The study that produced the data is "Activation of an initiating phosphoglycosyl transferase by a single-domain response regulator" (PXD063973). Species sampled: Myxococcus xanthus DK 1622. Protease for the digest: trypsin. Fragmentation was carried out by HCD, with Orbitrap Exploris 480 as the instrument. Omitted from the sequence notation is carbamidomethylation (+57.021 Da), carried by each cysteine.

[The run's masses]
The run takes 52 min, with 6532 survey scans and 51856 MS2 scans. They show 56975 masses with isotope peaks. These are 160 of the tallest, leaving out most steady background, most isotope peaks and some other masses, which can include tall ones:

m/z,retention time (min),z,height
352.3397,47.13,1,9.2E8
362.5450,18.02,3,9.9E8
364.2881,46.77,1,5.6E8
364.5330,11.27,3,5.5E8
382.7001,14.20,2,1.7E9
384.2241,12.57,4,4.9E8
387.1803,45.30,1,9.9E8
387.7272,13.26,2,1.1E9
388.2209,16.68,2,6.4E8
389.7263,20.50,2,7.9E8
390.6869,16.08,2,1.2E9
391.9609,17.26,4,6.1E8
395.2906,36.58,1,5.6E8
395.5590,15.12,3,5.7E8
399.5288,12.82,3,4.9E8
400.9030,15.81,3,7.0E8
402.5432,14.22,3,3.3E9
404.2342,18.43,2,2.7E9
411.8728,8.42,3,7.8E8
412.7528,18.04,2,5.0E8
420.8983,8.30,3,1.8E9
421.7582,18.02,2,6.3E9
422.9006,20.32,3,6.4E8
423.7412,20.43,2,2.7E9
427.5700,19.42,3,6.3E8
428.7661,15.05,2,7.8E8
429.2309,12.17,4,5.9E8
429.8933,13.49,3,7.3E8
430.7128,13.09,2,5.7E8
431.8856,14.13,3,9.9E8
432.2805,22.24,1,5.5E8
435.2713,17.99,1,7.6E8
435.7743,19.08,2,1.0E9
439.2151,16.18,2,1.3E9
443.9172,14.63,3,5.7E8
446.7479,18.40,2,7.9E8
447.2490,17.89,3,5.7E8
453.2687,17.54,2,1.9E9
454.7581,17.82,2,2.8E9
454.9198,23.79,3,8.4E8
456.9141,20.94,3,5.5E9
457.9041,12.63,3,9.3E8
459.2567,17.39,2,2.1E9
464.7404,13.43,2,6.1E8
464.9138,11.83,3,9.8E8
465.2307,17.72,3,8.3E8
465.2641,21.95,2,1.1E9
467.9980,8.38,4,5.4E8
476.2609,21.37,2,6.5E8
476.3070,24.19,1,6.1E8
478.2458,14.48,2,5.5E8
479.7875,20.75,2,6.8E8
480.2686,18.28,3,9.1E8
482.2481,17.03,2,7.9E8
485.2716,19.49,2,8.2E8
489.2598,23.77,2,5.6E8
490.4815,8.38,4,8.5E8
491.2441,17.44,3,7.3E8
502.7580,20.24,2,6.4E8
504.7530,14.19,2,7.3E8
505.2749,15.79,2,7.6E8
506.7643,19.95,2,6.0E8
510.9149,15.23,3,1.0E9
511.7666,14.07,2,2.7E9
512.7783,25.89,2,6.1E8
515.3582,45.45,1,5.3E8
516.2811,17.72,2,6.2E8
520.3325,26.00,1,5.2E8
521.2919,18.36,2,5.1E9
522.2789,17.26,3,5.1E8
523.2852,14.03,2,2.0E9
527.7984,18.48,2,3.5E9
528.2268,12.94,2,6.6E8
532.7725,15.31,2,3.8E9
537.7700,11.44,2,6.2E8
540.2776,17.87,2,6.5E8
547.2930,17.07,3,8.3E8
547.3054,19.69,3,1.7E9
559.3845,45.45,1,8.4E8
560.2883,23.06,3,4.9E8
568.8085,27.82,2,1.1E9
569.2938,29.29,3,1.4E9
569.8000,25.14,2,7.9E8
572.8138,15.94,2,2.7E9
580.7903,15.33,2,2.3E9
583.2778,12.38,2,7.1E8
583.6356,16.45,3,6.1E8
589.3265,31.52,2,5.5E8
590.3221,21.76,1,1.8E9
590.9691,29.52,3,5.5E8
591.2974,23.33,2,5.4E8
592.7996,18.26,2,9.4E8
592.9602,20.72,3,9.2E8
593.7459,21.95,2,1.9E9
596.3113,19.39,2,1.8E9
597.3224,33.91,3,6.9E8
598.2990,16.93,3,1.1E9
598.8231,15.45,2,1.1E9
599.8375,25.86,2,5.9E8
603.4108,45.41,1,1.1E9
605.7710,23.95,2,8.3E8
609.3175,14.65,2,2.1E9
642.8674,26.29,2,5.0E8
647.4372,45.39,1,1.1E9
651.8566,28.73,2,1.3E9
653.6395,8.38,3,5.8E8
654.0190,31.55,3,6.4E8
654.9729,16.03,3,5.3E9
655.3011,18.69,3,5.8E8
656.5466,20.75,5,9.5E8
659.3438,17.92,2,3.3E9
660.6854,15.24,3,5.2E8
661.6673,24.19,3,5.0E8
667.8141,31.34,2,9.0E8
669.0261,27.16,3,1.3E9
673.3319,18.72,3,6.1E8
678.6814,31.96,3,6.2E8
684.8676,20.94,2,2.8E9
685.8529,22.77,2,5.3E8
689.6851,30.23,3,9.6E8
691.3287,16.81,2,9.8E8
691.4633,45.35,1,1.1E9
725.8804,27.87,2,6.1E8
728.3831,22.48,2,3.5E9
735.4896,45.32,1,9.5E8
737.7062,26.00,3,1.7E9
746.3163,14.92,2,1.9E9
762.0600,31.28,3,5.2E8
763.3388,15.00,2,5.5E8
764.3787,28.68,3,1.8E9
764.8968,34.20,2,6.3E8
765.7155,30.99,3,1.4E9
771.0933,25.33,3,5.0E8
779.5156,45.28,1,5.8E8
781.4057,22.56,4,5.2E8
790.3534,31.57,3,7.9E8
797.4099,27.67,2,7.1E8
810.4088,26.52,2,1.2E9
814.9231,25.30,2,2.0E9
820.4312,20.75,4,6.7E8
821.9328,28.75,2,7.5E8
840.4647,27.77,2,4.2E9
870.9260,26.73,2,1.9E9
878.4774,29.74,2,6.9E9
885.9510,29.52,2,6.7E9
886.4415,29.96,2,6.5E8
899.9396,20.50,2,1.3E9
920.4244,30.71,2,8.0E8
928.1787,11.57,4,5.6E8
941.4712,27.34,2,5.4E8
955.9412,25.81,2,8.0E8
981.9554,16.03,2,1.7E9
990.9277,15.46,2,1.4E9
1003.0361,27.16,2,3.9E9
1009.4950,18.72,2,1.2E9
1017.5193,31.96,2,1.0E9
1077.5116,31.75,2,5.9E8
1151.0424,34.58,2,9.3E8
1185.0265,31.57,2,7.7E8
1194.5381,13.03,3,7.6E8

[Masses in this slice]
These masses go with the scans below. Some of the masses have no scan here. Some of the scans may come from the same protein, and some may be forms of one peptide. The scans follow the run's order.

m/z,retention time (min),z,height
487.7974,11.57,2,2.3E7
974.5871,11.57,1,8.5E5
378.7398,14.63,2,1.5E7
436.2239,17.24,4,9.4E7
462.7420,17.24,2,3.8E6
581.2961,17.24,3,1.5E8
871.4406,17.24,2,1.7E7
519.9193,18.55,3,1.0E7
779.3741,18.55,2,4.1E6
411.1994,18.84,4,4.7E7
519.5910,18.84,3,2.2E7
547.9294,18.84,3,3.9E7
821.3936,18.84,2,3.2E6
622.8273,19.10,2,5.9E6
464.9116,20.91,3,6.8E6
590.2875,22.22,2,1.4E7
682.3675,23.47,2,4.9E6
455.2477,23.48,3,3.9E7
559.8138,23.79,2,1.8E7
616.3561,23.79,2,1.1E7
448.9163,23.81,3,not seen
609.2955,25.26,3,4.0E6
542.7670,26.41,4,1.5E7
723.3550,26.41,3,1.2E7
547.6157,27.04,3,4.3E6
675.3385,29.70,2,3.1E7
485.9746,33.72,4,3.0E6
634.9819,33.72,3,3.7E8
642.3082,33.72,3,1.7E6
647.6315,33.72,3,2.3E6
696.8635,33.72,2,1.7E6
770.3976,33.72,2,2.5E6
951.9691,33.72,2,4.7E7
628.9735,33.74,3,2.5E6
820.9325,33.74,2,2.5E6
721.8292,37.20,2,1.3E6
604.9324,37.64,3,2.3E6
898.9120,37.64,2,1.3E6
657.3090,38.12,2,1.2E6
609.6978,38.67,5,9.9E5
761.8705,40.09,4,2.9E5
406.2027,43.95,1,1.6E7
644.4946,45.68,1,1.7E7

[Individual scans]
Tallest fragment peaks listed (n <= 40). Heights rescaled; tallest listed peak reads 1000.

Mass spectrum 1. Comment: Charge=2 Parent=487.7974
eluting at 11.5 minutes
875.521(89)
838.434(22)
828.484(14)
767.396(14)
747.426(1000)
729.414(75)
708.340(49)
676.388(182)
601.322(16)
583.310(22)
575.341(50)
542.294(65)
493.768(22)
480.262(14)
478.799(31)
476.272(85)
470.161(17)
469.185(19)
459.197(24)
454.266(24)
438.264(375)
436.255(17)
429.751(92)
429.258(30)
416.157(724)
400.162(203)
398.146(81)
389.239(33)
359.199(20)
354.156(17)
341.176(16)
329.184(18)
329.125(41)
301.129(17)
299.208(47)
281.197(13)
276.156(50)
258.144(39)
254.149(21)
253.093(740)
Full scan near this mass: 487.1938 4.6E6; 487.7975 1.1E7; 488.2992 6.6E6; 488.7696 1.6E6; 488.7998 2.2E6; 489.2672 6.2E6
Peak identities: 276.156 is y2 +EK; 389.239 is y3 +L; 476.272 is y4 +S; 575.341 is y5 +V; 676.388 is y6 +T; 747.426 is y7 +A; 875.521 is y8 +K; 438.264 is y8^2; 299.208 is b3 +VKA; 828.484 is b8; 258.144 is y2-H2O; 729.414 is y7-H2O; 429.258 is y8-H2O^2; 429.751 is y8-NH3^2; 281.197 is b3-H2O
Likeliest peptide: VKATVSLEK (near certain, 99%)

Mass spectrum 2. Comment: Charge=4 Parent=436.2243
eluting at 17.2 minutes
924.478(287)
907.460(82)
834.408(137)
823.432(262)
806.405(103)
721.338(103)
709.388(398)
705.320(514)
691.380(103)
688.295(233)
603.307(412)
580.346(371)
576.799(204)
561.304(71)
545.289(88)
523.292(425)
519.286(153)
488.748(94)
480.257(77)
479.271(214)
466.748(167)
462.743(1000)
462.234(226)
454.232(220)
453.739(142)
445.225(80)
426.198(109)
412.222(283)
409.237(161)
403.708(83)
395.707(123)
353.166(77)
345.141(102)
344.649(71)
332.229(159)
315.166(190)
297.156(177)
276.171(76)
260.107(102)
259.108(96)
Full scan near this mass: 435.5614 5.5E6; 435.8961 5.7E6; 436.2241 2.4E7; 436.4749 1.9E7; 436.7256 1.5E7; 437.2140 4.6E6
Peak identities: 332.229 is y3 +KGK; 580.346 is y5 +TF; 709.388 is y6 +E; 823.432 is y7 +N; 412.222 is y7^2; 924.478 is y8 +T; 462.743 is y8^2; 519.286 is y9^2 +I; 576.799 is y10^2 +D; 315.166 is b3 +GKE; 462.234 is b4 +F; 705.320 is b6 +QD; 353.166 is b6^2; 691.380 is y6-H2O; 806.405 is y7-NH3; 403.708 is y7-NH3^2; 907.460 is y8-NH3; 453.739 is y8-H2O^2; 454.232 is y8-NH3^2; 297.156 is b3-H2O; 688.295 is b6-NH3; 344.649 is b6-NH3^2; 276.171 is internal FK; 345.141 is internal TNE
Likeliest peptide: GKEFQDITNETFKGK (near certain, 99%)

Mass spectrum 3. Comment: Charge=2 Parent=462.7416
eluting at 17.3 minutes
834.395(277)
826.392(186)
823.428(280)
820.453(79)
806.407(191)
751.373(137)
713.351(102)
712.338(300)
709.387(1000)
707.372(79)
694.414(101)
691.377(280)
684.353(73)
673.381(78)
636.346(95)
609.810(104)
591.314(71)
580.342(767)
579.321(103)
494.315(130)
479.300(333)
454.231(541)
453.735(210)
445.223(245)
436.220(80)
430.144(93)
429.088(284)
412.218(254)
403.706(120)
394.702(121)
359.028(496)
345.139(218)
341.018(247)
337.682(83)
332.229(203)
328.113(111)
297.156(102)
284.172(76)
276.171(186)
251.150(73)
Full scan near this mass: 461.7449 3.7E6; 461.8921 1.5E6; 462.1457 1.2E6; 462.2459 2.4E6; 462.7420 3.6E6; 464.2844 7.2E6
Relative to scan 2, the neutral mass is about 817.40 Da lighter. The two peak together, so the shorter may have broken off the longer in the ion source. Recurring here: that scan's y3, y5, y6, y7 and y7^2.
Peak identities: 332.229 is y3 +KGK; 479.300 is y4 +F; 580.342 is y5 +T; 709.387 is y6 +E; 823.428 is y7 +N; 412.218 is y7^2; 345.139 is b3 +TNE; 691.377 is y6-H2O; 806.407 is y7-NH3; 403.706 is y7-NH3^2; 328.113 is b3-NH3; 453.735 is parent-H2O^2; 454.231 is parent-NH3^2; 276.171 is internal FK
Likeliest peptide: TNETFKGK (near certain, 99%)

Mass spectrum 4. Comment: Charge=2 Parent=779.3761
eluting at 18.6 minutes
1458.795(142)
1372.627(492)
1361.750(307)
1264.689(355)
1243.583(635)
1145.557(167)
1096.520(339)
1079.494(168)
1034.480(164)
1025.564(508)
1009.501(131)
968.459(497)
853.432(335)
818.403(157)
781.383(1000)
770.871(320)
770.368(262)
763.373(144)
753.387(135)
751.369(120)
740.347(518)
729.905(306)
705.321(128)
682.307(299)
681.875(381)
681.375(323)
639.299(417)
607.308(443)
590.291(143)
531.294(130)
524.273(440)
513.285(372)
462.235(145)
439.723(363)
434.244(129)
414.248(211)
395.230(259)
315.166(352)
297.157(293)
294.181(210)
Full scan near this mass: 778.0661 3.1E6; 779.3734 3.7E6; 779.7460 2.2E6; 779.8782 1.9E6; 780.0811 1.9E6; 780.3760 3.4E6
Against scan 2, the neutral mass is about 184.13 Da lighter. Shared peaks include scan 2's b3, b4 and b6. Shifted by that mass: that scan's y7 to 639.299 (y5 here), y8 to 740.347 (y6 here).
Peak identities: 294.181 is y2 +FK; 395.230 is y3 +T; 524.273 is y4 +E; 639.299 is y5 +N[Deamidated]; 740.347 is y6 +T; 853.432 is y7 +I; 968.459 is y8 +D; 1096.520 is y9 +Q; 1243.583 is y10 +F; 1372.627 is y11 +E; 315.166 is b3 +GKE; 462.235 is b4 +F; 590.291 is b5 +Q; 705.321 is b6 +D; 818.403 is b7 +I; 1034.480 is b9 +TN[Deamidated]; 1079.494 is y9-NH3; 297.157 is b3-H2O; 434.244 is a4; 770.368 is parent-H2O^2; 770.871 is parent-H2O^2 isotope
Likeliest peptide: GKEFQDITN[Deamidated]ETFK (near certain, 99%)

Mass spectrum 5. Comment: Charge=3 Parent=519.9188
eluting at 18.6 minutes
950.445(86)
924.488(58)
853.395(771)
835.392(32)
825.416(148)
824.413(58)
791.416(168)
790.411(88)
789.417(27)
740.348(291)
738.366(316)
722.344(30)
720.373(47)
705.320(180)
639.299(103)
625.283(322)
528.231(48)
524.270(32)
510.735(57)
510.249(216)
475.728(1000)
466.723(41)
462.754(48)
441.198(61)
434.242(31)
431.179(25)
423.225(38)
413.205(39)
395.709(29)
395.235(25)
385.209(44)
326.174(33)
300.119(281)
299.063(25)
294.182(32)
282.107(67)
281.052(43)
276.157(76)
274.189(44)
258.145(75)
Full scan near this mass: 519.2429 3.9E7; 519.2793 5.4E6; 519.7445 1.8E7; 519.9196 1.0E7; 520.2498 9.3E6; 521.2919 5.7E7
Same neutral mass as scan 4, at another charge and at about the same time. Shared peaks include that scan's b6, y2, y3, y4, y5 and y6.
Peak identities: 294.182 is y2 +FK; 395.235 is y3 +T; 524.270 is y4 +E; 639.299 is y5 +N[Deamidated]; 740.348 is y6 +T; 705.320 is b6; 722.344 is y6-H2O; 950.445 is y8-H2O; 475.728 is y8-H2O^2
Likeliest peptide: GKEFQDITN[Deamidated]ETFK (near certain, 99%)

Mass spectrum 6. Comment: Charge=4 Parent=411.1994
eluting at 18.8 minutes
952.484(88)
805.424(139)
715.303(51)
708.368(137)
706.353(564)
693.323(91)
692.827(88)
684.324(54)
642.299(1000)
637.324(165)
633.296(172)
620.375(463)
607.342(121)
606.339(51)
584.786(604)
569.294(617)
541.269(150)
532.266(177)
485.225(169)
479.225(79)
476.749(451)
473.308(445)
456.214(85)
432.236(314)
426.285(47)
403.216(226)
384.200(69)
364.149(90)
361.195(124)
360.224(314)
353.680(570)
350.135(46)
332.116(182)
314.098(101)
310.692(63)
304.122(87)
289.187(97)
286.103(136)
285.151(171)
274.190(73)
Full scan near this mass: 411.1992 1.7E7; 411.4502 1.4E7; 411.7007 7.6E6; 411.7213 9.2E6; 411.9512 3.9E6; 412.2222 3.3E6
Peak identities: 361.195 is y2 +WR; 432.236 is y3 +A; 569.294 is y4 +H; 285.151 is y4^2; 706.353 is y5 +H; 353.680 is y5^2; 805.424 is y6 +V; 403.216 is y6^2; 952.484 is y7 +F; 476.749 is y7^2; 541.269 is y8^2 +E; 584.786 is y9^2 +S; 642.299 is y10^2 +D; 692.827 is y11^2 +T; 532.266 is y8-H2O^2; 633.296 is y10-H2O^2; 456.214 is b5-H2O; 364.149 is internal SEF; 384.200 is internal FVH; 693.323 is y11^2 isotope
Likeliest peptide: GLSTDSEFVHHAWR (near certain, 99%)

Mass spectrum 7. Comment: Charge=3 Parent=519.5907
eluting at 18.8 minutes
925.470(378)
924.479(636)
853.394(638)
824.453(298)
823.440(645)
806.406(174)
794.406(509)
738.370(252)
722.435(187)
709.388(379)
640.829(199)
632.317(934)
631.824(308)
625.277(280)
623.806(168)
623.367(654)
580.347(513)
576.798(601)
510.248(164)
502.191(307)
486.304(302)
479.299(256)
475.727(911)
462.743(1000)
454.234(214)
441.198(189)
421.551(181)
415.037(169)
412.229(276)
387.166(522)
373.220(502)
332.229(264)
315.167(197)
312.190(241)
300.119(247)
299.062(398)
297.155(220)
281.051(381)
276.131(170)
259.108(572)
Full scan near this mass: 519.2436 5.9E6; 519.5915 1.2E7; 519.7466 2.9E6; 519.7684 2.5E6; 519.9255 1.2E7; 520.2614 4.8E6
Compared with scan 2, this peptide measures about 185.12 Da lighter. Shared peaks include that scan's y3, y5, y6, y8, y8^2 and y10^2.
Peak identities: 332.229 is y3 +KGK; 479.299 is y4 +F; 580.347 is y5 +T; 709.388 is y6 +E; 924.479 is y8 +TN; 462.743 is y8^2; 576.798 is y10^2 +DI; 640.829 is y11^2 +Q; 806.406 is y7-NH3; 454.234 is y8-NH3^2; 631.824 is y11-H2O^2; 632.317 is y11-NH3^2; 259.108 is b2-H2O; 387.166 is b3-H2O; 502.191 is b4-H2O
Likeliest peptide: EFQDITNETFKGK (near certain, 99%)

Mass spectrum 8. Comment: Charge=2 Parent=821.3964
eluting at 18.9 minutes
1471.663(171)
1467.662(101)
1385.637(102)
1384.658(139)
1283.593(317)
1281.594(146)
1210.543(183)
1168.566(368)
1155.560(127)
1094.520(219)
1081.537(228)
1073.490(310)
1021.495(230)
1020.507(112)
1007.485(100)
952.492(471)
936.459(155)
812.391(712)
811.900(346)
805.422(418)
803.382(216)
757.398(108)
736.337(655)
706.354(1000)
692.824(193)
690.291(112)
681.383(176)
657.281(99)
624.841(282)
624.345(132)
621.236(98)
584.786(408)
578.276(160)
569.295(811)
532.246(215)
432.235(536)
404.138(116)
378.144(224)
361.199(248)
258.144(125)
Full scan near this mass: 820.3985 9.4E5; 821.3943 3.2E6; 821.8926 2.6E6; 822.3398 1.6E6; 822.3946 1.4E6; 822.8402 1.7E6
The same neutral mass as scan 6, at another charge and at about the same time. The peaks in common include scan 6's y2, y3, y4, y5, y6, y7, y9^2 and y11^2.
Peak identities: 361.199 is y2 +WR; 432.235 is y3 +A; 569.295 is y4 +H; 706.354 is y5 +H; 805.422 is y6 +V; 952.492 is y7 +F; 1081.537 is y8 +E; 1168.566 is y9 +S; 584.786 is y9^2; 1283.593 is y10 +D; 692.824 is y11^2 +T; 1471.663 is y12 +S; 736.337 is y12^2; 258.144 is b3 +GLS; 690.291 is b7; 1073.490 is b10 +FVH; 1210.543 is b11 +H; 1281.594 is b12 +A; 1467.662 is b13 +W; 812.391 is parent-H2O^2
Likeliest peptide: GLSTDSEFVHHAWR (very likely, 90%)

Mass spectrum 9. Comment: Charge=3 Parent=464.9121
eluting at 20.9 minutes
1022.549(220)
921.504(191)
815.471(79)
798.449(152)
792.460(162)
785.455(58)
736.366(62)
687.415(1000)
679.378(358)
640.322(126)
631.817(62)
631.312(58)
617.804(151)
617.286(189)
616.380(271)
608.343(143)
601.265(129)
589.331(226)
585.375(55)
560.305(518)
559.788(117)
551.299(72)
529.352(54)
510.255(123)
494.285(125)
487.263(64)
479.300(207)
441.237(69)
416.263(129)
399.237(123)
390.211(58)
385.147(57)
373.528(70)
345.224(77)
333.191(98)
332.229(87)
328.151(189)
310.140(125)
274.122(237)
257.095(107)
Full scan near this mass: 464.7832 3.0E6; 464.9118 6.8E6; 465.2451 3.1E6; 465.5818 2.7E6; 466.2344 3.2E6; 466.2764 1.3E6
Peak identities: 332.229 is y3 +GKK; 479.300 is y4 +F; 608.343 is y5 +E; 679.378 is y6 +A; 792.460 is y7 +I; 921.504 is y8 +E; 1022.549 is y9 +T; 560.305 is y10^2 +P; 640.322 is y11^2 +C; 274.122 is b2 +IC; 601.265 is b5 +PTE; 551.299 is y10-H2O^2; 631.312 is y11-H2O^2; 310.140 is internal PTE-H2O; 328.151 is internal PTE; 333.191 is internal FGK; 441.237 is internal PTEI; 631.817 is y11-H2O^2 isotope
Likeliest peptide: ICPTEIAEFGKK (near certain, 99%)

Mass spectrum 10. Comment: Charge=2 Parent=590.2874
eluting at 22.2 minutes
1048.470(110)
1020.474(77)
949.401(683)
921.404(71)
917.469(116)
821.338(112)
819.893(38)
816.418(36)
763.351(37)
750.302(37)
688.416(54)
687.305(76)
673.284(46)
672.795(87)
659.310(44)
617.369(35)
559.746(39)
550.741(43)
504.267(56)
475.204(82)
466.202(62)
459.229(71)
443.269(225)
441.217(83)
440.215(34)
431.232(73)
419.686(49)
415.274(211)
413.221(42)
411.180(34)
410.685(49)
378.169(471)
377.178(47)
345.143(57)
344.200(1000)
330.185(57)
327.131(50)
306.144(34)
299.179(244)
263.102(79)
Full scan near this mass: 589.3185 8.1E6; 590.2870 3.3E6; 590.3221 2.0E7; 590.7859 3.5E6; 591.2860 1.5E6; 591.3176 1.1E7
Peak identities: 816.418 is y7; 917.469 is y8 +T; 263.102 is b2 +DF; 750.302 is b6; 821.338 is b7 +A; 411.180 is b7^2; 949.401 is b8 +Q; 475.204 is b8^2; 1048.470 is b9 +V; 466.202 is b8-H2O^2; 921.404 is a8; 1020.474 is a9
Likeliest peptide: DFTDRDAQVL (near certain, 99%)

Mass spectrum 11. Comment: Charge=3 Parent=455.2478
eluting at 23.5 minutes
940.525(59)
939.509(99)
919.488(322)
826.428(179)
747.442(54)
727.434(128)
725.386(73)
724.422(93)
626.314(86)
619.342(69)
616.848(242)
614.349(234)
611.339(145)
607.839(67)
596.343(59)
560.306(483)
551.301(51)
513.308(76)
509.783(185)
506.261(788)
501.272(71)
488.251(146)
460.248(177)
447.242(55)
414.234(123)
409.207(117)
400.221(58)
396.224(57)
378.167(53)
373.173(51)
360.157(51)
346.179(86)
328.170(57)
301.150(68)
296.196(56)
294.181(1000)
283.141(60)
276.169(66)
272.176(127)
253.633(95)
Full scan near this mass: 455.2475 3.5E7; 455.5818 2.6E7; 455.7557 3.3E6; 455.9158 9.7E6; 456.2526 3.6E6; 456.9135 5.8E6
Peak identities: 294.181 is y2 +FK; 409.207 is y3 +N[Deamidated]; 506.261 is y4 +P; 253.633 is y4^2; 619.342 is y5 +I; 747.442 is y6 +K; 919.488 is y8 +GD; 460.248 is y8^2; 509.783 is y9^2 +V; 560.306 is y10^2 +T; 616.848 is y11^2 +L; 346.179 is b3 +MLT; 276.169 is y2-H2O; 488.251 is y4-H2O; 501.272 is y9-NH3^2; 551.301 is y10-H2O^2; 607.839 is y11-H2O^2; 328.170 is b3-H2O; 301.150 is internal GDK; 360.157 is internal PN[Deamidated]F; 373.173 is internal TVGD; 400.221 is internal VGDK; 414.234 is internal GDKI
Likeliest peptide: MLTVGDKIPN[Deamidated]FK (near certain, 99%)

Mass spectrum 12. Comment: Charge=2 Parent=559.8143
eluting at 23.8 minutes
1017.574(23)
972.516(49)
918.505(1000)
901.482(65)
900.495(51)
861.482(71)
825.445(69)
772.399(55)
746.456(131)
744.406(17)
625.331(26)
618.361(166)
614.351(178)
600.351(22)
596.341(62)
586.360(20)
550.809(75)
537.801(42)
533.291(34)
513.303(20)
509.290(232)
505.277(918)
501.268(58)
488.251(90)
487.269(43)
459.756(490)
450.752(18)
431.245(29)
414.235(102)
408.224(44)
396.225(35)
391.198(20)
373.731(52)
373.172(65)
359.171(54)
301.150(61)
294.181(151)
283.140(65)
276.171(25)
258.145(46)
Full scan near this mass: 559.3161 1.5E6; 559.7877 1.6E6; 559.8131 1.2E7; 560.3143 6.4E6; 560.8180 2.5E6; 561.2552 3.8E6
Peak identities: 294.181 is y2 +FK; 408.224 is y3 +N; 505.277 is y4 +P; 618.361 is y5 +I; 746.456 is y6 +K; 373.731 is y6^2; 861.482 is y7 +D; 431.245 is y7^2; 918.505 is y8 +G; 459.756 is y8^2; 1017.574 is y9 +V; 509.290 is y9^2; 258.145 is b3 +TVG; 373.172 is b4 +D; 501.268 is b5 +K; 614.351 is b6 +I; 825.445 is b8 +PN; 972.516 is b9 +F; 276.171 is y2-H2O; 391.198 is y3-NH3; 487.269 is y4-H2O; 488.251 is y4-NH3; 900.495 is y8-H2O; 901.482 is y8-NH3; 450.752 is y8-H2O^2; 596.341 is b6-H2O; 586.360 is a6; 550.809 is parent-H2O^2; 301.150 is internal GDK; 359.171 is internal PNF; 414.235 is internal GDKI
Likeliest peptide: TVGDKIPNFK (near certain, 99%)

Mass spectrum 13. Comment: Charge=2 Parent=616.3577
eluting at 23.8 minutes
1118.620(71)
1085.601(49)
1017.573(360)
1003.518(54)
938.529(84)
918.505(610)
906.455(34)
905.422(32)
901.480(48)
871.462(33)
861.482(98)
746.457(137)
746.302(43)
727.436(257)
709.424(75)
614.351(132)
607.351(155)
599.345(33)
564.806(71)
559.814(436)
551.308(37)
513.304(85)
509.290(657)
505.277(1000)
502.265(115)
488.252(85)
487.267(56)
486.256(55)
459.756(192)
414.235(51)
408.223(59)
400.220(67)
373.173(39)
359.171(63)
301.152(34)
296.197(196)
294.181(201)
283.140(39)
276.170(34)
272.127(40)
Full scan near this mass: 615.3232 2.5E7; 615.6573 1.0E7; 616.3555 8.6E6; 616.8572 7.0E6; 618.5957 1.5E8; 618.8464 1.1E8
Against scan 12, this peptide measures about 113.09 Da heavier. The two peak together, so the shorter may have broken off the longer in the ion source. Recurring here: that scan's y3, y4, y6, y7, y8, y8^2, y9 and y9^2. Moved by the same mass: scan 12's b4 to 486.256 (b5 here), b5 to 614.351 (b6 here), b6 to 727.436 (b7 here), b8 to 938.529 (b9 here), b9 to 1085.601 (b10 here).
Peak identities: 294.181 is y2 +FK; 408.223 is y3 +N; 505.277 is y4 +P; 746.457 is y6 +KI; 861.482 is y7 +D; 918.505 is y8 +G; 459.756 is y8^2; 1017.573 is y9 +V; 509.290 is y9^2; 1118.620 is y10 +T; 559.814 is y10^2; 486.256 is b5; 614.351 is b6 +K; 727.436 is b7 +I; 938.529 is b9 +PN; 1085.601 is b10 +F; 276.170 is y2-H2O; 487.267 is y4-H2O; 488.252 is y4-NH3; 901.480 is y8-NH3; 296.197 is b3-H2O; 709.424 is b7-H2O; 607.351 is parent-H2O^2; 272.127 is internal VGD; 301.152 is internal GDK; 359.171 is internal PNF; 373.173 is internal TVGD; 400.220 is internal VGDK; 414.235 is internal GDKI
Likeliest peptide: LTVGDKIPNFK (near certain, 99%)

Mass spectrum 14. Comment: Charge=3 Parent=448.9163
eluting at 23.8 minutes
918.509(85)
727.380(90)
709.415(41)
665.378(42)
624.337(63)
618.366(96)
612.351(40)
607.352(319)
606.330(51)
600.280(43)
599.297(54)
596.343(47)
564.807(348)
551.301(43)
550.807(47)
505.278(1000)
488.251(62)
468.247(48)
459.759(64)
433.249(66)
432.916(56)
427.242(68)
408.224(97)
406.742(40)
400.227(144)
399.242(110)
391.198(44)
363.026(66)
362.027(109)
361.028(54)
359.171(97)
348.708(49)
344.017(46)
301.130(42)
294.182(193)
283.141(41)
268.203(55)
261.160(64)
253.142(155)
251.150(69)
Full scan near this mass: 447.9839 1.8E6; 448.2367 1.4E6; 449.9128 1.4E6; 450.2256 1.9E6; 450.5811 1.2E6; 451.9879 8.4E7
Compared with scan 11, this peptide measures about 18.99 Da lighter. Shared peaks include scan 11's y2. Moved by the same mass, divided by the ion's charge: that scan's y10^2 to 550.807, y11^2 to 607.352.
Peak identities: 294.182 is y2 +FK; 408.224 is y3 +N; 505.278 is y4 +P; 253.142 is y4^2; 618.366 is y5 +I; 918.509 is y8 +GDK; 459.759 is y8^2; 550.807 is y10^2 +T[Dehydrated]V; 607.352 is y11^2 +L; 427.242 is b4; 599.297 is b6 +GD; 727.380 is b7 +K; 391.198 is y3-NH3; 488.251 is y4-NH3; 399.242 is a4; 359.171 is internal PNF
Likeliest peptide: MLT[Dehydrated]VGDKIPNFK (very likely, 85%)

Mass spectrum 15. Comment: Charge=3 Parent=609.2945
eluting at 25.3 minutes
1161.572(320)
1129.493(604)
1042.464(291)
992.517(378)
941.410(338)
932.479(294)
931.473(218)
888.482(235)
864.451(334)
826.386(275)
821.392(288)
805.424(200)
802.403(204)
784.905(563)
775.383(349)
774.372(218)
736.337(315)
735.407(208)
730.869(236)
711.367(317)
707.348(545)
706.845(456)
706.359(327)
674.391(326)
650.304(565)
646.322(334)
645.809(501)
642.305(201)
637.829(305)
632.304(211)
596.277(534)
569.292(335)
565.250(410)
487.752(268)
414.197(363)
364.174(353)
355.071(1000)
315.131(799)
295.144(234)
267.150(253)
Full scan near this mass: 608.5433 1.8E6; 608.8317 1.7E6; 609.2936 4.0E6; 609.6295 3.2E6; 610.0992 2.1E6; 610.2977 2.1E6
Peak identities: 364.174 is y3 +HHA; 826.386 is y7; 941.410 is y8 +D; 1042.464 is y9 +T; 1129.493 is y10 +S; 565.250 is y10^2; 650.304 is y12^2 +GL; 706.845 is y13^2 +L; 315.131 is b3 +DAQ; 414.197 is b4 +V; 707.348 is y13^2 isotope
Likeliest peptide: DAQVLGLSTDSEFVHHA (near certain, 99%)

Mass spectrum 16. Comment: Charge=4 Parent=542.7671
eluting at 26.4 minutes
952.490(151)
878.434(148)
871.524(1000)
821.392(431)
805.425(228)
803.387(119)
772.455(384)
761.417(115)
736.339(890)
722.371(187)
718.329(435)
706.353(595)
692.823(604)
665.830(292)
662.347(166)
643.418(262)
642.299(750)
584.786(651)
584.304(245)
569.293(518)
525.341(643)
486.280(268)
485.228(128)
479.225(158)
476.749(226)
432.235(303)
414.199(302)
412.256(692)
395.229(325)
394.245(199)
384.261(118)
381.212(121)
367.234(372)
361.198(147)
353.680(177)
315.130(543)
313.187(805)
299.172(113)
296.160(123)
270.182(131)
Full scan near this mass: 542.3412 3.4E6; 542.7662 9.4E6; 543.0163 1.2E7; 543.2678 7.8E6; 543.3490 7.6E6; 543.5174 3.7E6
Against scan 15, the neutral mass is about 342.18 Da heavier. Shared peaks include that scan's b3 and b4. Shifted by that mass, divided by the ion's charge: scan 15's y3 to 706.353 (y5 here), y10^2 to 736.339 (y12^2 here), y12^2 to 821.392 (y14^2 here).
Peak identities: 361.198 is y2 +WR; 432.235 is y3 +A; 569.293 is y4 +H; 706.353 is y5 +H; 353.680 is y5^2; 805.425 is y6 +V; 952.490 is y7 +F; 476.749 is y7^2; 584.786 is y9^2 +SE; 642.299 is y10^2 +D; 692.823 is y11^2 +T; 736.339 is y12^2 +S; 821.392 is y14^2 +GL; 315.130 is b3 +DAQ; 414.199 is b4 +V; 584.304 is b6 +LG; 270.182 is internal VLG; 299.172 is internal AQV; 412.256 is internal AQVL
Likeliest peptide: DAQVLGLSTDSEFVHHAWR (near certain, 99%)

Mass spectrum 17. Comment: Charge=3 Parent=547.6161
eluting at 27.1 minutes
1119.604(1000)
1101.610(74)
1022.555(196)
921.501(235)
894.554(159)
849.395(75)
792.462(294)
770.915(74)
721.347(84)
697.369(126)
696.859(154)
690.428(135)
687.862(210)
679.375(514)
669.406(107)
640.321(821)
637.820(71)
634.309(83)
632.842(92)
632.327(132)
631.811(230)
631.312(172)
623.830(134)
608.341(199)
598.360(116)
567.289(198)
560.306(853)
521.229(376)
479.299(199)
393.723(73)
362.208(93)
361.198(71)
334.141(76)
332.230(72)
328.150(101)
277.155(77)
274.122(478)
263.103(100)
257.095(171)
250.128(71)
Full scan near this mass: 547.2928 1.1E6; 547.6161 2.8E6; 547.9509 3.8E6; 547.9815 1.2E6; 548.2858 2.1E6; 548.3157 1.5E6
Relative to scan 9, this peptide measures about 248.11 Da heavier. Shared peaks include that scan's y4, y5, y6, y7, y8, y9, y10^2 and y11^2.
Peak identities: 332.230 is y3 +GKK; 479.299 is y4 +F; 608.341 is y5 +E; 679.375 is y6 +A; 792.462 is y7 +I; 921.501 is y8 +E; 1022.555 is y9 +T; 1119.604 is y10 +P; 560.306 is y10^2; 640.321 is y11^2 +C; 696.859 is y12^2 +I; 362.208 is b3 +TFI; 631.312 is y11-H2O^2; 631.811 is y11-NH3^2; 687.862 is y12-H2O^2; 274.122 is internal IC; 328.150 is internal PTE; 334.141 is internal EFG
Likeliest peptide: TFICPTEIAEFGKK (near certain, 99%)

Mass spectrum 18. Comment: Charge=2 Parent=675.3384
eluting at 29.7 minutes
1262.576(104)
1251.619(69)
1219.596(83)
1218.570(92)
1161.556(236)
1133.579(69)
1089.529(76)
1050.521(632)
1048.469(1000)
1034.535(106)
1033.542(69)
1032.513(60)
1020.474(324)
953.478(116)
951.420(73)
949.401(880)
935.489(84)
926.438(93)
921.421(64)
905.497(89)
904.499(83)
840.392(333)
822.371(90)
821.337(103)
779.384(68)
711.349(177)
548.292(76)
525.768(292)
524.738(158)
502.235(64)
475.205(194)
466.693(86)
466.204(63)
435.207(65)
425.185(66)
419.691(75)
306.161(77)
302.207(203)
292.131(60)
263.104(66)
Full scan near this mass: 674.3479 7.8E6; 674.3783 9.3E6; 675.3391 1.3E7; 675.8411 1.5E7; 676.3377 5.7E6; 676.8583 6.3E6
Against scan 10, this peptide measures about 170.10 Da heavier. Shared peaks include scan 10's b2, b7, b8, b8^2 and b9.
Peak identities: 302.207 is y3 +LGL; 263.104 is b2 +DF; 821.337 is b7; 949.401 is b8 +Q; 475.205 is b8^2; 1048.469 is b9 +V; 524.738 is b9^2; 1161.556 is b10 +L; 1218.570 is b11 +G; 466.693 is b8-NH3^2; 1020.474 is a9
Likeliest peptide: DFTDRDAQVLGL (near certain, 99%)

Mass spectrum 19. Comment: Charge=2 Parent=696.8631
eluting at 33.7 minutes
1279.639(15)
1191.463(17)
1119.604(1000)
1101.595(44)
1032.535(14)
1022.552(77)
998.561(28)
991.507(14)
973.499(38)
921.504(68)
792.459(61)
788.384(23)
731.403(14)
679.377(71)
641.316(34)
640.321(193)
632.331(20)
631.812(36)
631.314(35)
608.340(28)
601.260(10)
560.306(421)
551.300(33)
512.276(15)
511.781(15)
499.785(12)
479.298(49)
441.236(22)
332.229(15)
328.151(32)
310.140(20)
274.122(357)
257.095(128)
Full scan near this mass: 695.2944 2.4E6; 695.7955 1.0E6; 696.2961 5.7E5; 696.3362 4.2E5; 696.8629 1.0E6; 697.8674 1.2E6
Same neutral mass as scan 9, in a different charge state, but 13 min later. The peaks in common include scan 9's y4, y5, y6, y7, y8, y9, y10^2 and y11^2.
Peak identities: 332.229 is y3 +GKK; 479.298 is y4 +F; 608.340 is y5 +E; 679.377 is y6 +A; 792.459 is y7 +I; 921.504 is y8 +E; 1022.552 is y9 +T; 511.781 is y9^2; 1119.604 is y10 +P; 560.306 is y10^2; 1279.639 is y11 +C; 640.321 is y11^2; 274.122 is b2 +IC; 601.260 is b5 +PTE; 1101.595 is y10-H2O; 551.300 is y10-H2O^2; 631.314 is y11-H2O^2; 631.812 is y11-NH3^2; 310.140 is internal PTE-H2O; 328.151 is internal PTE; 441.236 is internal PTEI; 641.316 is internal PTEIAE
Likeliest peptide: ICPTEIAEFGKK (near certain, 99%)

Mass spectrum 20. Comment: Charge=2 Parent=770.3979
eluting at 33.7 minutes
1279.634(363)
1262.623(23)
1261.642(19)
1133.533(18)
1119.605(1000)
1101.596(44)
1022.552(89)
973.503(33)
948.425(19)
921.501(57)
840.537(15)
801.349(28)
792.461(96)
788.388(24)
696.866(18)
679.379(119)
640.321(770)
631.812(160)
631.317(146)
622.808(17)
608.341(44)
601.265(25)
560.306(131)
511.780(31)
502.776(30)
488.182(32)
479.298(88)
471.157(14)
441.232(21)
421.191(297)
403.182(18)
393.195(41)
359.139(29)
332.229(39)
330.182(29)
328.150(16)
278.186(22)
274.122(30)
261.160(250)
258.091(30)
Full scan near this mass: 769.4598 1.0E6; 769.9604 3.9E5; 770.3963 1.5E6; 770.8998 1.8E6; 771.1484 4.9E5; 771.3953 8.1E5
Against scan 17, this peptide measures about 101.05 Da lighter. Shared peaks include that scan's y6, y7, y8, y9, y10, y10^2, y11^2 and y12^2. Shifted by that mass: scan 17's b3 to 261.160 (b2 here).
Peak identities: 332.229 is y3 +GKK; 479.298 is y4 +F; 608.341 is y5 +E; 679.379 is y6 +A; 792.461 is y7 +I; 921.501 is y8 +E; 1022.552 is y9 +T; 511.780 is y9^2; 1119.605 is y10 +P; 560.306 is y10^2; 1279.634 is y11 +C; 640.321 is y11^2; 696.866 is y12^2 +I; 261.160 is b2 +FI; 421.191 is b3 +C; 502.776 is y9-H2O^2; 1101.596 is y10-H2O; 631.317 is y11-H2O^2; 631.812 is y11-NH3^2; 403.182 is b3-H2O; 393.195 is a3; 258.091 is internal CP; 274.122 is internal IC; 328.150 is internal PTE; 359.139 is internal CPT; 441.232 is internal PTEI; 488.182 is internal CPTE
Likeliest peptide: FICPTEIAEFGKK (near certain, 99%)

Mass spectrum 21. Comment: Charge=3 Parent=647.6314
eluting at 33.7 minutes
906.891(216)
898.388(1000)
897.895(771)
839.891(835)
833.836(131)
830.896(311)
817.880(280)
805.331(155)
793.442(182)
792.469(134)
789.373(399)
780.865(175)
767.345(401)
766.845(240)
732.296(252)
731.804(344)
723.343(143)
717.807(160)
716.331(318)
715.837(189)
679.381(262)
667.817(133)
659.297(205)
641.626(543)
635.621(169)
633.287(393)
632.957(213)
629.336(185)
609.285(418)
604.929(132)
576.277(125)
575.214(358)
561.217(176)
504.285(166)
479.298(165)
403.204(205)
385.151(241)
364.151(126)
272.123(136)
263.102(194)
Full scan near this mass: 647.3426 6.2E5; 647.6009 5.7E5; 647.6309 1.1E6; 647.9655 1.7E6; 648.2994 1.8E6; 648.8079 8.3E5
Relative to scan 17, this peptide measures about 300.05 Da heavier. The peaks in common include scan 17's y4, y6 and y7.
Peak identities: 479.298 is y4; 679.381 is y6 +AE; 792.469 is y7 +I; 659.297 is y11^2; 715.837 is y12^2 +I; 789.373 is y13^2 +F; 839.891 is y14^2 +T; 609.285 is y15^3 +F; 263.102 is b2 +DF; 364.151 is b3 +T; 897.895 is b15^2; 780.865 is y13-NH3^2; 830.896 is y14-H2O^2; 641.626 is parent-H2O^3
Likeliest peptide: DFTFICPTEIAEFGKK, carrying a calcium ion in place of two protons (+37.947 Da) at an undetermined site (very likely, 90%)

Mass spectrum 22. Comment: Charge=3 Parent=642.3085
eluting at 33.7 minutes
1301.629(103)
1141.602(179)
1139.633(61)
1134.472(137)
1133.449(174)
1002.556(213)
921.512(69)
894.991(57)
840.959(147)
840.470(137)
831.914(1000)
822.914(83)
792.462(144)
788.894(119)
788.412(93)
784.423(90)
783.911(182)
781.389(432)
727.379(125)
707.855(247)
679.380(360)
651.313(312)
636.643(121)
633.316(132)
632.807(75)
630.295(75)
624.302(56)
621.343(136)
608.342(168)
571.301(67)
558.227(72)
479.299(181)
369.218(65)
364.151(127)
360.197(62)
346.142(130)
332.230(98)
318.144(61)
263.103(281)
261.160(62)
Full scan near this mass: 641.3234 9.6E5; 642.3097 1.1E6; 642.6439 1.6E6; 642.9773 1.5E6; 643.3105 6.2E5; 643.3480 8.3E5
Relative to scan 21, this peptide measures about 15.97 Da lighter. Shared peaks include scan 21's b2, b3, y4, y6 and y7. Shifted by that mass, divided by the ion's charge: scan 21's y11^2 to 651.313, y12^2 to 707.855, y13^2 to 781.389, y14^2 to 831.914.
Peak identities: 332.230 is y3 +GKK; 479.299 is y4 +F; 608.342 is y5 +E; 679.380 is y6 +A; 792.462 is y7 +I; 571.301 is y10^2 +PTE[Cation:Na]; 1301.629 is y11 +C; 651.313 is y11^2; 707.855 is y12^2 +I; 781.389 is y13^2 +F; 831.914 is y14^2 +T; 263.103 is b2 +DF; 364.151 is b3 +T; 624.302 is b5 +FI; 822.914 is y14-H2O^2; 346.142 is b3-H2O; 261.160 is internal FI
Likeliest peptide: DFTFICPTEIAEFGKK with a sodium ion in place of a proton (+21.982 Da); the site is not settled (very likely, 90%)

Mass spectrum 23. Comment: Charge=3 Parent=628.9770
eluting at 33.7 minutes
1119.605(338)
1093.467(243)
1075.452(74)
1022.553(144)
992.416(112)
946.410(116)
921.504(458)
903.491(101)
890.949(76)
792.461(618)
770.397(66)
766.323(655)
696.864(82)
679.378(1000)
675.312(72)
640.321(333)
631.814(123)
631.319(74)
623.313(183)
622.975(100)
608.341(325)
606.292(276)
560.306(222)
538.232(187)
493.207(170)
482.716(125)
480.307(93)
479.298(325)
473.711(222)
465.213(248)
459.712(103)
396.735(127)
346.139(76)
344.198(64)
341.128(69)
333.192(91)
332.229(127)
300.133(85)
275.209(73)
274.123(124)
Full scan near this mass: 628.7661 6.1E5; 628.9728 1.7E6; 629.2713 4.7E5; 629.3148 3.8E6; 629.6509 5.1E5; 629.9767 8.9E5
Against scan 22, the neutral mass is about 39.99 Da lighter. Recurring here: that scan's y3, y4, y5, y6 and y7.
Peak identities: 275.209 is y2 +KK; 332.229 is y3 +G; 479.298 is y4 +F; 608.341 is y5 +E; 679.378 is y6 +A; 792.461 is y7 +I; 396.735 is y7^2; 921.504 is y8 +E; 1022.553 is y9 +T; 1119.605 is y10 +P; 560.306 is y10^2; 640.321 is y11^2 +C; 696.864 is y12^2 +I; 770.397 is y13^2 +F; 346.139 is b3 +DFT[Dehydrated]; 493.207 is b4 +F; 606.292 is b5 +I; 766.323 is b6 +C; 1093.467 is b9 +PTE; 903.491 is y8-H2O; 631.319 is y11-H2O^2; 631.814 is y11-NH3^2; 946.410 is b8-H2O; 1075.452 is b9-H2O; 465.213 is a4; 622.975 is parent-H2O^3; 274.123 is internal IC; 333.192 is internal FGK; 344.198 is internal T[Dehydrated]FI; 623.313 is parent-H2O^3 isotope
Likeliest peptide: DFT[Dehydrated]FICPTEIAEFGKK (toss-up, 55%); alternatively D[Dehydrated]FTFICPTEIAEFGKK (long shot, 30%)
Localization is not certain.

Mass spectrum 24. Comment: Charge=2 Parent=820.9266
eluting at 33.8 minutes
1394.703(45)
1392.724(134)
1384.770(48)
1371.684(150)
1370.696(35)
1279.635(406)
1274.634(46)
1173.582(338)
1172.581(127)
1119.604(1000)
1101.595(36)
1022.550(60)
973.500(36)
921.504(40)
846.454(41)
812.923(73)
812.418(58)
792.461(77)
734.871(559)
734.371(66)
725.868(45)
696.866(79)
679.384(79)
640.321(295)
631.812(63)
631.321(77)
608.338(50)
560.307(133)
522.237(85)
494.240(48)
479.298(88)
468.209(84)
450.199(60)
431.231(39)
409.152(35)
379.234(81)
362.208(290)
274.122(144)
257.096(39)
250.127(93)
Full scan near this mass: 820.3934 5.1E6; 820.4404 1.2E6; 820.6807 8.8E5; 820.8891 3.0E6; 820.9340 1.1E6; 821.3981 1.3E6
Same neutral mass as scan 17, at another charge, but 7 min later. The peaks in common include that scan's y6, y7, y8, y9, y10, y10^2, y11^2 and y12^2.
Peak identities: 479.298 is y4; 608.338 is y5 +E; 679.384 is y6 +A; 792.461 is y7 +I; 921.504 is y8 +E; 1022.550 is y9 +T; 1119.604 is y10 +P; 560.307 is y10^2; 1279.635 is y11 +C; 640.321 is y11^2; 1392.724 is y12 +I; 696.866 is y12^2; 362.208 is b3 +TFI; 522.237 is b4 +C; 1101.595 is y10-H2O; 631.321 is y11-H2O^2; 631.812 is y11-NH3^2; 494.240 is a4; 274.122 is internal IC
Likeliest peptide: TFICPTEIAEFGKK (very likely, 90%)

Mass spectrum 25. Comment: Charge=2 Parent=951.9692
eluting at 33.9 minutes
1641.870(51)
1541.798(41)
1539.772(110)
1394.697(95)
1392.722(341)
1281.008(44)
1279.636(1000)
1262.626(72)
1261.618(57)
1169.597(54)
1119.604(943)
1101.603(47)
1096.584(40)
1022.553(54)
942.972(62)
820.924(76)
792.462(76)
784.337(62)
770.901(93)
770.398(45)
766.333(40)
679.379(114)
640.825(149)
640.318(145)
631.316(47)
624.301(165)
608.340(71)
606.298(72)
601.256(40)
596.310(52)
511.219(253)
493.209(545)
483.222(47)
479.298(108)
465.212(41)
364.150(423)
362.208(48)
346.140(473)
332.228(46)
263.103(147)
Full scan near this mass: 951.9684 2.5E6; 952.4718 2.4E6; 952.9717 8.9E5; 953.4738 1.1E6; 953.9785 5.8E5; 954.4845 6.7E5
Relative to scan 22, the neutral mass is about 21.98 Da lighter. Shared peaks include that scan's b2, b3, b5, y3, y4, y5, y6 and y7. Shifted by that mass, divided by the ion's charge: that scan's y11 to 1279.636, y11^2 to 640.318, y13^2 to 770.398, y14^2 to 820.924.
Peak identities: 332.228 is y3 +GKK; 479.298 is y4 +F; 608.340 is y5 +E; 679.379 is y6 +A; 792.462 is y7 +I; 1022.553 is y9 +TE; 1119.604 is y10 +P; 1279.636 is y11 +C; 640.318 is y11^2; 1392.722 is y12 +I; 770.398 is y13^2 +F; 820.924 is y14^2 +T; 263.103 is b2 +DF; 364.150 is b3 +T; 511.219 is b4 +F; 624.301 is b5 +I; 784.337 is b6 +C; 1101.603 is y10-H2O; 1261.618 is y11-H2O; 631.316 is y11-H2O^2; 346.140 is b3-H2O; 493.209 is b4-H2O; 606.298 is b5-H2O; 483.222 is a4; 596.310 is a5; 942.972 is parent-H2O^2; 362.208 is internal TFI; 640.825 is y11^2 isotope; 1262.626 is y11-H2O isotope
Likeliest peptide: DFTFICPTEIAEFGKK (near certain, 99%)

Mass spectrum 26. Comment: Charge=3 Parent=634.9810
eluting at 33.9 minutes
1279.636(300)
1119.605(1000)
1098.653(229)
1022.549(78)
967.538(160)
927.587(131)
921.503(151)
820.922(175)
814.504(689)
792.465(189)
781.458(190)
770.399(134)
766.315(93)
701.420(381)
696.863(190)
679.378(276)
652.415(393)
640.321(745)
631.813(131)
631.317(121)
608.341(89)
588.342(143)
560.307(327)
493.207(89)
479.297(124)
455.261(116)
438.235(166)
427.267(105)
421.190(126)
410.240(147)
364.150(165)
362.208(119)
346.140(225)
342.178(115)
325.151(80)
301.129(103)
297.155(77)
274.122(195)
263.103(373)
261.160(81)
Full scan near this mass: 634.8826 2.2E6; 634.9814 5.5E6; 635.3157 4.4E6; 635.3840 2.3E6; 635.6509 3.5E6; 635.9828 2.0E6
Same neutral mass as scan 25, at another charge and at about the same time. The peaks in common include scan 25's y6, y7, y9, y10, y11, y11^2, y13^2 and y14^2.
Peak identities: 479.297 is y4; 608.341 is y5 +E; 679.378 is y6 +A; 792.465 is y7 +I; 921.503 is y8 +E; 1022.549 is y9 +T; 1119.605 is y10 +P; 560.307 is y10^2; 1279.636 is y11 +C; 640.321 is y11^2; 696.863 is y12^2 +I; 770.399 is y13^2 +F; 820.922 is y14^2 +T; 263.103 is b2 +DF; 364.150 is b3 +T; 631.317 is y11-H2O^2; 631.813 is y11-NH3^2; 346.140 is b3-H2O; 493.207 is b4-H2O; 261.160 is internal FI; 274.122 is internal IC; 362.208 is internal TFI; 421.190 is internal FIC
Likeliest peptide: DFTFICPTEIAEFGKK (near certain, 99%)
Likely interfering peptide: GLGNILLEQALK/2 at m/z 634.88, with 342.178 is b4; 455.261 is b5; 701.420 is y6; 814.504 is y7; 927.587 is y8; 1098.653 is y10

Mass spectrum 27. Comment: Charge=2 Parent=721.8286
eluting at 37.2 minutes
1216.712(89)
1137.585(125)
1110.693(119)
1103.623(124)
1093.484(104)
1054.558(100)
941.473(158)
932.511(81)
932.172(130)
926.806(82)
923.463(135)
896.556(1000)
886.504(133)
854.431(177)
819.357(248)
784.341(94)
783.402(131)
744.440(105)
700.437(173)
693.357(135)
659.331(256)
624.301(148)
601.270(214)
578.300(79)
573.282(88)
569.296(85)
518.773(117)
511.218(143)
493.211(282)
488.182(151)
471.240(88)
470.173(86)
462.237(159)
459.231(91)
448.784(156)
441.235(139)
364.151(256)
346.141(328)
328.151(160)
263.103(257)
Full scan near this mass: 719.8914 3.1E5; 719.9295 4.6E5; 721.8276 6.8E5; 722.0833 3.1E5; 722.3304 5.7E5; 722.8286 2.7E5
Compared with scan 26, the neutral mass is about 460.28 Da lighter. The peaks in common include scan 26's b2 and b3. Moved by the same mass: that scan's y10 to 659.331 (y6 here), y11 to 819.357 (y7 here).
Peak identities: 659.331 is y6; 819.357 is y7 +C; 263.103 is b2 +DF; 364.151 is b3 +T; 511.218 is b4 +F; 624.301 is b5 +I; 784.341 is b6 +C; 346.141 is b3-H2O; 493.211 is b4-H2O; 1093.484 is b9-H2O; 328.151 is internal PTE; 441.235 is internal PTEI; 488.182 is internal CPTE
Likeliest peptide: DFTFICPTEIAE (very likely, 90%)

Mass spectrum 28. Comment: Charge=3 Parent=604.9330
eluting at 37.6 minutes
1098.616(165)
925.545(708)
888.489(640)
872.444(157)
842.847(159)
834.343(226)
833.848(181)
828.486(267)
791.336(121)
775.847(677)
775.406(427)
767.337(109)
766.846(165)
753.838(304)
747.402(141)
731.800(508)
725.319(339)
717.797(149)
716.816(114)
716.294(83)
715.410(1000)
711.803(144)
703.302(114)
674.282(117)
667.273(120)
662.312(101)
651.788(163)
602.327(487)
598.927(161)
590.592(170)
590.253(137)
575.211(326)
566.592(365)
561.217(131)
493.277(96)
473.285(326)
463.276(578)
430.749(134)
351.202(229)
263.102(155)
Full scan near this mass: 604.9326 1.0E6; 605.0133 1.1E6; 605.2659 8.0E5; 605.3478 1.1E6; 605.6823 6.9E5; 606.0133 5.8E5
Peak identities: 351.202 is y3 +FGK; 651.788 is y11^2; 725.319 is y12^2 +F; 775.847 is y13^2 +T; 566.592 is y14^3 +F; 263.102 is b2 +DF; 716.816 is y12-NH3^2; 766.846 is y13-H2O^2; 767.337 is y13-NH3^2; 598.927 is parent-H2O^3
Likeliest peptide: DFTFICPTEIAEFGK with a calcium ion in place of two protons (+37.947 Da); the site is not settled (long shot, 30%)

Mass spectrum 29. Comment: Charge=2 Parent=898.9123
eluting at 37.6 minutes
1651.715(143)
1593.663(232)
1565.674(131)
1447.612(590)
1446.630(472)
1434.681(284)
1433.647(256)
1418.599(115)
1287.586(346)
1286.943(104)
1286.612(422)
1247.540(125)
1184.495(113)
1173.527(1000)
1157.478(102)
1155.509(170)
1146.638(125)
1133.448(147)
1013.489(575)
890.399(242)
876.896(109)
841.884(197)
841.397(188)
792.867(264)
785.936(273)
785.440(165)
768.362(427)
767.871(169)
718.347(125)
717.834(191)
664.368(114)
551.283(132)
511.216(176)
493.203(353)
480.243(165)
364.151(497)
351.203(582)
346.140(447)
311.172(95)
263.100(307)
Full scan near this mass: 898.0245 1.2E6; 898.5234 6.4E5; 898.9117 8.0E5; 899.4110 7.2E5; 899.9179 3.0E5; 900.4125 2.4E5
Compared with scan 22, the neutral mass is about 128.09 Da lighter. The peaks in common include that scan's b2 and b3. Moved by the same mass: that scan's y4 to 351.203 (y3 here), y5 to 480.243 (y4 here), y6 to 551.283 (y5 here), y7 to 664.368 (y6 here), y11 to 1173.527 (y10 here).
Peak identities: 351.203 is y3 +FGK; 480.243 is y4 +E; 551.283 is y5 +A; 664.368 is y6 +I; 1013.489 is y9 +PTE[Cation:Na]; 1173.527 is y10 +C; 1286.612 is y11 +I; 1433.647 is y12 +F; 767.871 is y13^2 +T; 841.397 is y14^2 +F; 263.100 is b2 +DF; 364.151 is b3 +T; 511.216 is b4 +F; 1133.448 is b9; 1446.630 is b12 +IAE; 1593.663 is b13 +F; 1155.509 is y10-H2O; 346.140 is b3-H2O; 493.203 is b4-H2O; 890.399 is parent-NH3^2
Likeliest peptide: DFTFICPTEIAEFGK with a sodium ion in place of a proton (+21.982 Da); the site is not settled (very likely, 90%)

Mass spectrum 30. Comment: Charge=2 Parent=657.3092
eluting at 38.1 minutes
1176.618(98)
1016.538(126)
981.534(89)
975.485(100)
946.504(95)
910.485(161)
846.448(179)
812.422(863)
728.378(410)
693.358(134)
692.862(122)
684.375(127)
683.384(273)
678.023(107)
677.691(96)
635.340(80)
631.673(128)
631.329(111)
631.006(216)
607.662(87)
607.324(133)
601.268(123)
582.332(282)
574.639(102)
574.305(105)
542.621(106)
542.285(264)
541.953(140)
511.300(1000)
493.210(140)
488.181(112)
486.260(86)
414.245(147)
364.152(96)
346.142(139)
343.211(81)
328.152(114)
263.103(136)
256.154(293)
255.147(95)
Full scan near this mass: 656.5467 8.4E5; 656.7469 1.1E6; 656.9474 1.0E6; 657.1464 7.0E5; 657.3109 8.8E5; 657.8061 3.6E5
Peak identities: 263.103 is b2 +DF; 364.152 is b3 +T; 346.142 is b3-H2O; 493.210 is b4-H2O
Likeliest peptide: DFTFICPTEIA (long shot, 35%)

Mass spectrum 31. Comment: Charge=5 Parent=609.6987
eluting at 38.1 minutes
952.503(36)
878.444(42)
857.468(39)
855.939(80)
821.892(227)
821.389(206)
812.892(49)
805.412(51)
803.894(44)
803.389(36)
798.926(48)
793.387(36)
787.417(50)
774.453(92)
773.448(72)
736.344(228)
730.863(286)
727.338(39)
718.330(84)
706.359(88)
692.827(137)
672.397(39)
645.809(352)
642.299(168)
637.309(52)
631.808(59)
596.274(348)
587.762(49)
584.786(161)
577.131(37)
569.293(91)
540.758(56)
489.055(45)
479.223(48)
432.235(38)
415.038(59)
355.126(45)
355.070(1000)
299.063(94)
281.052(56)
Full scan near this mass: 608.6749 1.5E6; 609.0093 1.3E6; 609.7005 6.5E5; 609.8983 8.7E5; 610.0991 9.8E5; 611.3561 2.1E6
Relative to scan 16, this peptide measures about 876.42 Da heavier. The peaks in common include that scan's y5, y6, y7, y9^2, y10^2, y11^2, y12^2 and y14^2.
Peak identities: 432.235 is y3 +AWR; 569.293 is y4 +H; 706.359 is y5 +H; 805.412 is y6 +V; 952.503 is y7 +F; 584.786 is y9^2 +SE; 642.299 is y10^2 +D; 692.827 is y11^2 +T; 736.344 is y12^2 +S; 821.389 is y14^2 +GL; 596.274 is b10^2; 645.809 is b11^2 +V; 730.863 is b13^2 +LG; 787.417 is b14^2 +L; 727.338 is y12-H2O^2; 812.892 is y14-NH3^2; 587.762 is b10-NH3^2; 821.892 is y14^2 isotope
Likeliest peptide: NKDFTDRDAQVLGLSTDSEFVHHAWR (near certain, 99%)

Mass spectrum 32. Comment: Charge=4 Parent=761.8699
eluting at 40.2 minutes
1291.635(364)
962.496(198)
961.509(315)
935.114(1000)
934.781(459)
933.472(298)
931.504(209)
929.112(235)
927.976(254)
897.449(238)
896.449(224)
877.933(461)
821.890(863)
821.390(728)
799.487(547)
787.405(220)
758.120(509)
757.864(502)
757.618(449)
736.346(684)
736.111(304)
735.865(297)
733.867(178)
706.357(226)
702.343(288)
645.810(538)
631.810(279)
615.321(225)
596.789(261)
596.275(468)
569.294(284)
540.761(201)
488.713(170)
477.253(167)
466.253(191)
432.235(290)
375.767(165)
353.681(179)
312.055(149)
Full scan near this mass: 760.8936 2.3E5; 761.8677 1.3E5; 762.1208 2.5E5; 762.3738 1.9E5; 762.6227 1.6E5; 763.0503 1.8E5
Same neutral mass as scan 31, at another charge, but 2 min later. Shared peaks include that scan's b10^2, b11^2, b14^2, y3, y4, y5, y12^2 and y14^2.
Peak identities: 432.235 is y3 +AWR; 569.294 is y4 +H; 706.357 is y5 +H; 353.681 is y5^2; 736.346 is y12^2; 821.390 is y14^2 +GL; 877.933 is y15^2 +L; 896.449 is y23^3; 934.781 is y24^3 +D; 596.275 is b10^2; 645.810 is b11^2 +V; 702.343 is b12^2 +L; 787.405 is b14^2 +GL; 757.618 is parent-NH3^4; 757.864 is parent-NH3^4 isotope; 758.120 is parent-NH3^4 2nd isotope; 821.890 is y14^2 isotope; 935.114 is y24^3 isotope
Likeliest peptide: NKDFTDRDAQVLGLSTDSEFVHHAWR (very likely, 90%)

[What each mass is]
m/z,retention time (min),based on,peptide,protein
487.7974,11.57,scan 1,VKATVSLEK,ahpC
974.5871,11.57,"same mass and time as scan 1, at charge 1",VKATVSLEK,ahpC
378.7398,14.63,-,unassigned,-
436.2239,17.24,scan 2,GKEFQDITNETFKGK,ahpC
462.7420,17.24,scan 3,TNETFKGK,ahpC
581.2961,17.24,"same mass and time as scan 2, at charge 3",GKEFQDITNETFKGK,ahpC
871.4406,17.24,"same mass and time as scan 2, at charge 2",GKEFQDITNETFKGK,ahpC
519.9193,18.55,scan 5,GKEFQDITN[Deamidated]ETFK,ahpC
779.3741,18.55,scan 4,GKEFQDITN[Deamidated]ETFK,ahpC
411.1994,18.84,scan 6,GLSTDSEFVHHAWR,ahpC
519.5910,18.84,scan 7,EFQDITNETFKGK,ahpC
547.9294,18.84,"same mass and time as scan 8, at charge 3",GLSTDSEFVHHAWR,ahpC
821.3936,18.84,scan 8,GLSTDSEFVHHAWR,ahpC
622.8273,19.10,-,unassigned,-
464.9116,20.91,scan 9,ICPTEIAEFGKK,ahpC
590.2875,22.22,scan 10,DFTDRDAQVL,ahpC
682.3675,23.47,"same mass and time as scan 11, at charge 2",MLTVGDKIPN[Deamidated]FK,ahpC
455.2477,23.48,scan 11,MLTVGDKIPN[Deamidated]FK,ahpC
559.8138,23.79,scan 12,TVGDKIPNFK,ahpC
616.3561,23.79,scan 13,LTVGDKIPNFK,ahpC
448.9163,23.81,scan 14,MLT[Dehydrated]VGDKIPNFK,ahpC
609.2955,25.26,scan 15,DAQVLGLSTDSEFVHHA,ahpC
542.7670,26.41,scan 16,DAQVLGLSTDSEFVHHAWR,ahpC
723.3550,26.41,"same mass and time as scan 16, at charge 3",DAQVLGLSTDSEFVHHAWR,ahpC
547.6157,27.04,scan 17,TFICPTEIAEFGKK,ahpC
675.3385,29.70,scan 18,DFTDRDAQVLGL,ahpC
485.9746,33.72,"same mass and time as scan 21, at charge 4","DFTFICPTEIAEFGKK and a calcium ion in place of two protons (+37.947 Da), position not fixed by the fragments",ahpC
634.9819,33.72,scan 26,DFTFICPTEIAEFGKK,ahpC
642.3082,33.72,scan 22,DFTFICPTEIAEFGKK with a sodium ion in place of a proton (+21.982 Da); the site is not settled,ahpC
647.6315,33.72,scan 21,DFTFICPTEIAEFGKK with a calcium ion in place of two protons (+37.947 Da); the site is not settled,ahpC
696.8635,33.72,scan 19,ICPTEIAEFGKK,ahpC
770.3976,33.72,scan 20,FICPTEIAEFGKK,ahpC
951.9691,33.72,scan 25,DFTFICPTEIAEFGKK,ahpC
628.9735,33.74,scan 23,DFT[Dehydrated]FICPTEIAEFGKK (site uncertain),ahpC
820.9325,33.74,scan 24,TFICPTEIAEFGKK,ahpC
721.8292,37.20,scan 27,DFTFICPTEIAE,ahpC
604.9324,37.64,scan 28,DFTFICPTEIAEFGK with a calcium ion in place of two protons (+37.947 Da); the site is not settled (only a guess),"ahpC, if the peptide is right"
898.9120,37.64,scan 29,"DFTFICPTEIAEFGK plus a sodium ion in place of a proton (+21.982 Da), site not determined",ahpC
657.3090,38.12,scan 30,DFTFICPTEIA (only a guess),"ahpC, if the peptide is right"
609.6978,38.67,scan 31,NKDFTDRDAQVLGLSTDSEFVHHAWR,ahpC
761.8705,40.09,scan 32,NKDFTDRDAQVLGLSTDSEFVHHAWR,ahpC
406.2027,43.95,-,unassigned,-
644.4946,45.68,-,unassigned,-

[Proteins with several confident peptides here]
- Scans 1, 2, 3, 4, 5, 6, 7, 8, 9, 10, 11, 12, 13, 14, 15, 16, 17, 18, 19, 20, 21, 22, 23, 24, 25, 26, 27, 29, 31 and 32: 20 peptides of Alkyl hydroperoxide reductase C (ahpC, Q1DC07). These scans cover residues 1-36 and 46-87 of its 184 residues. Scans 28 and 30 may belong here too.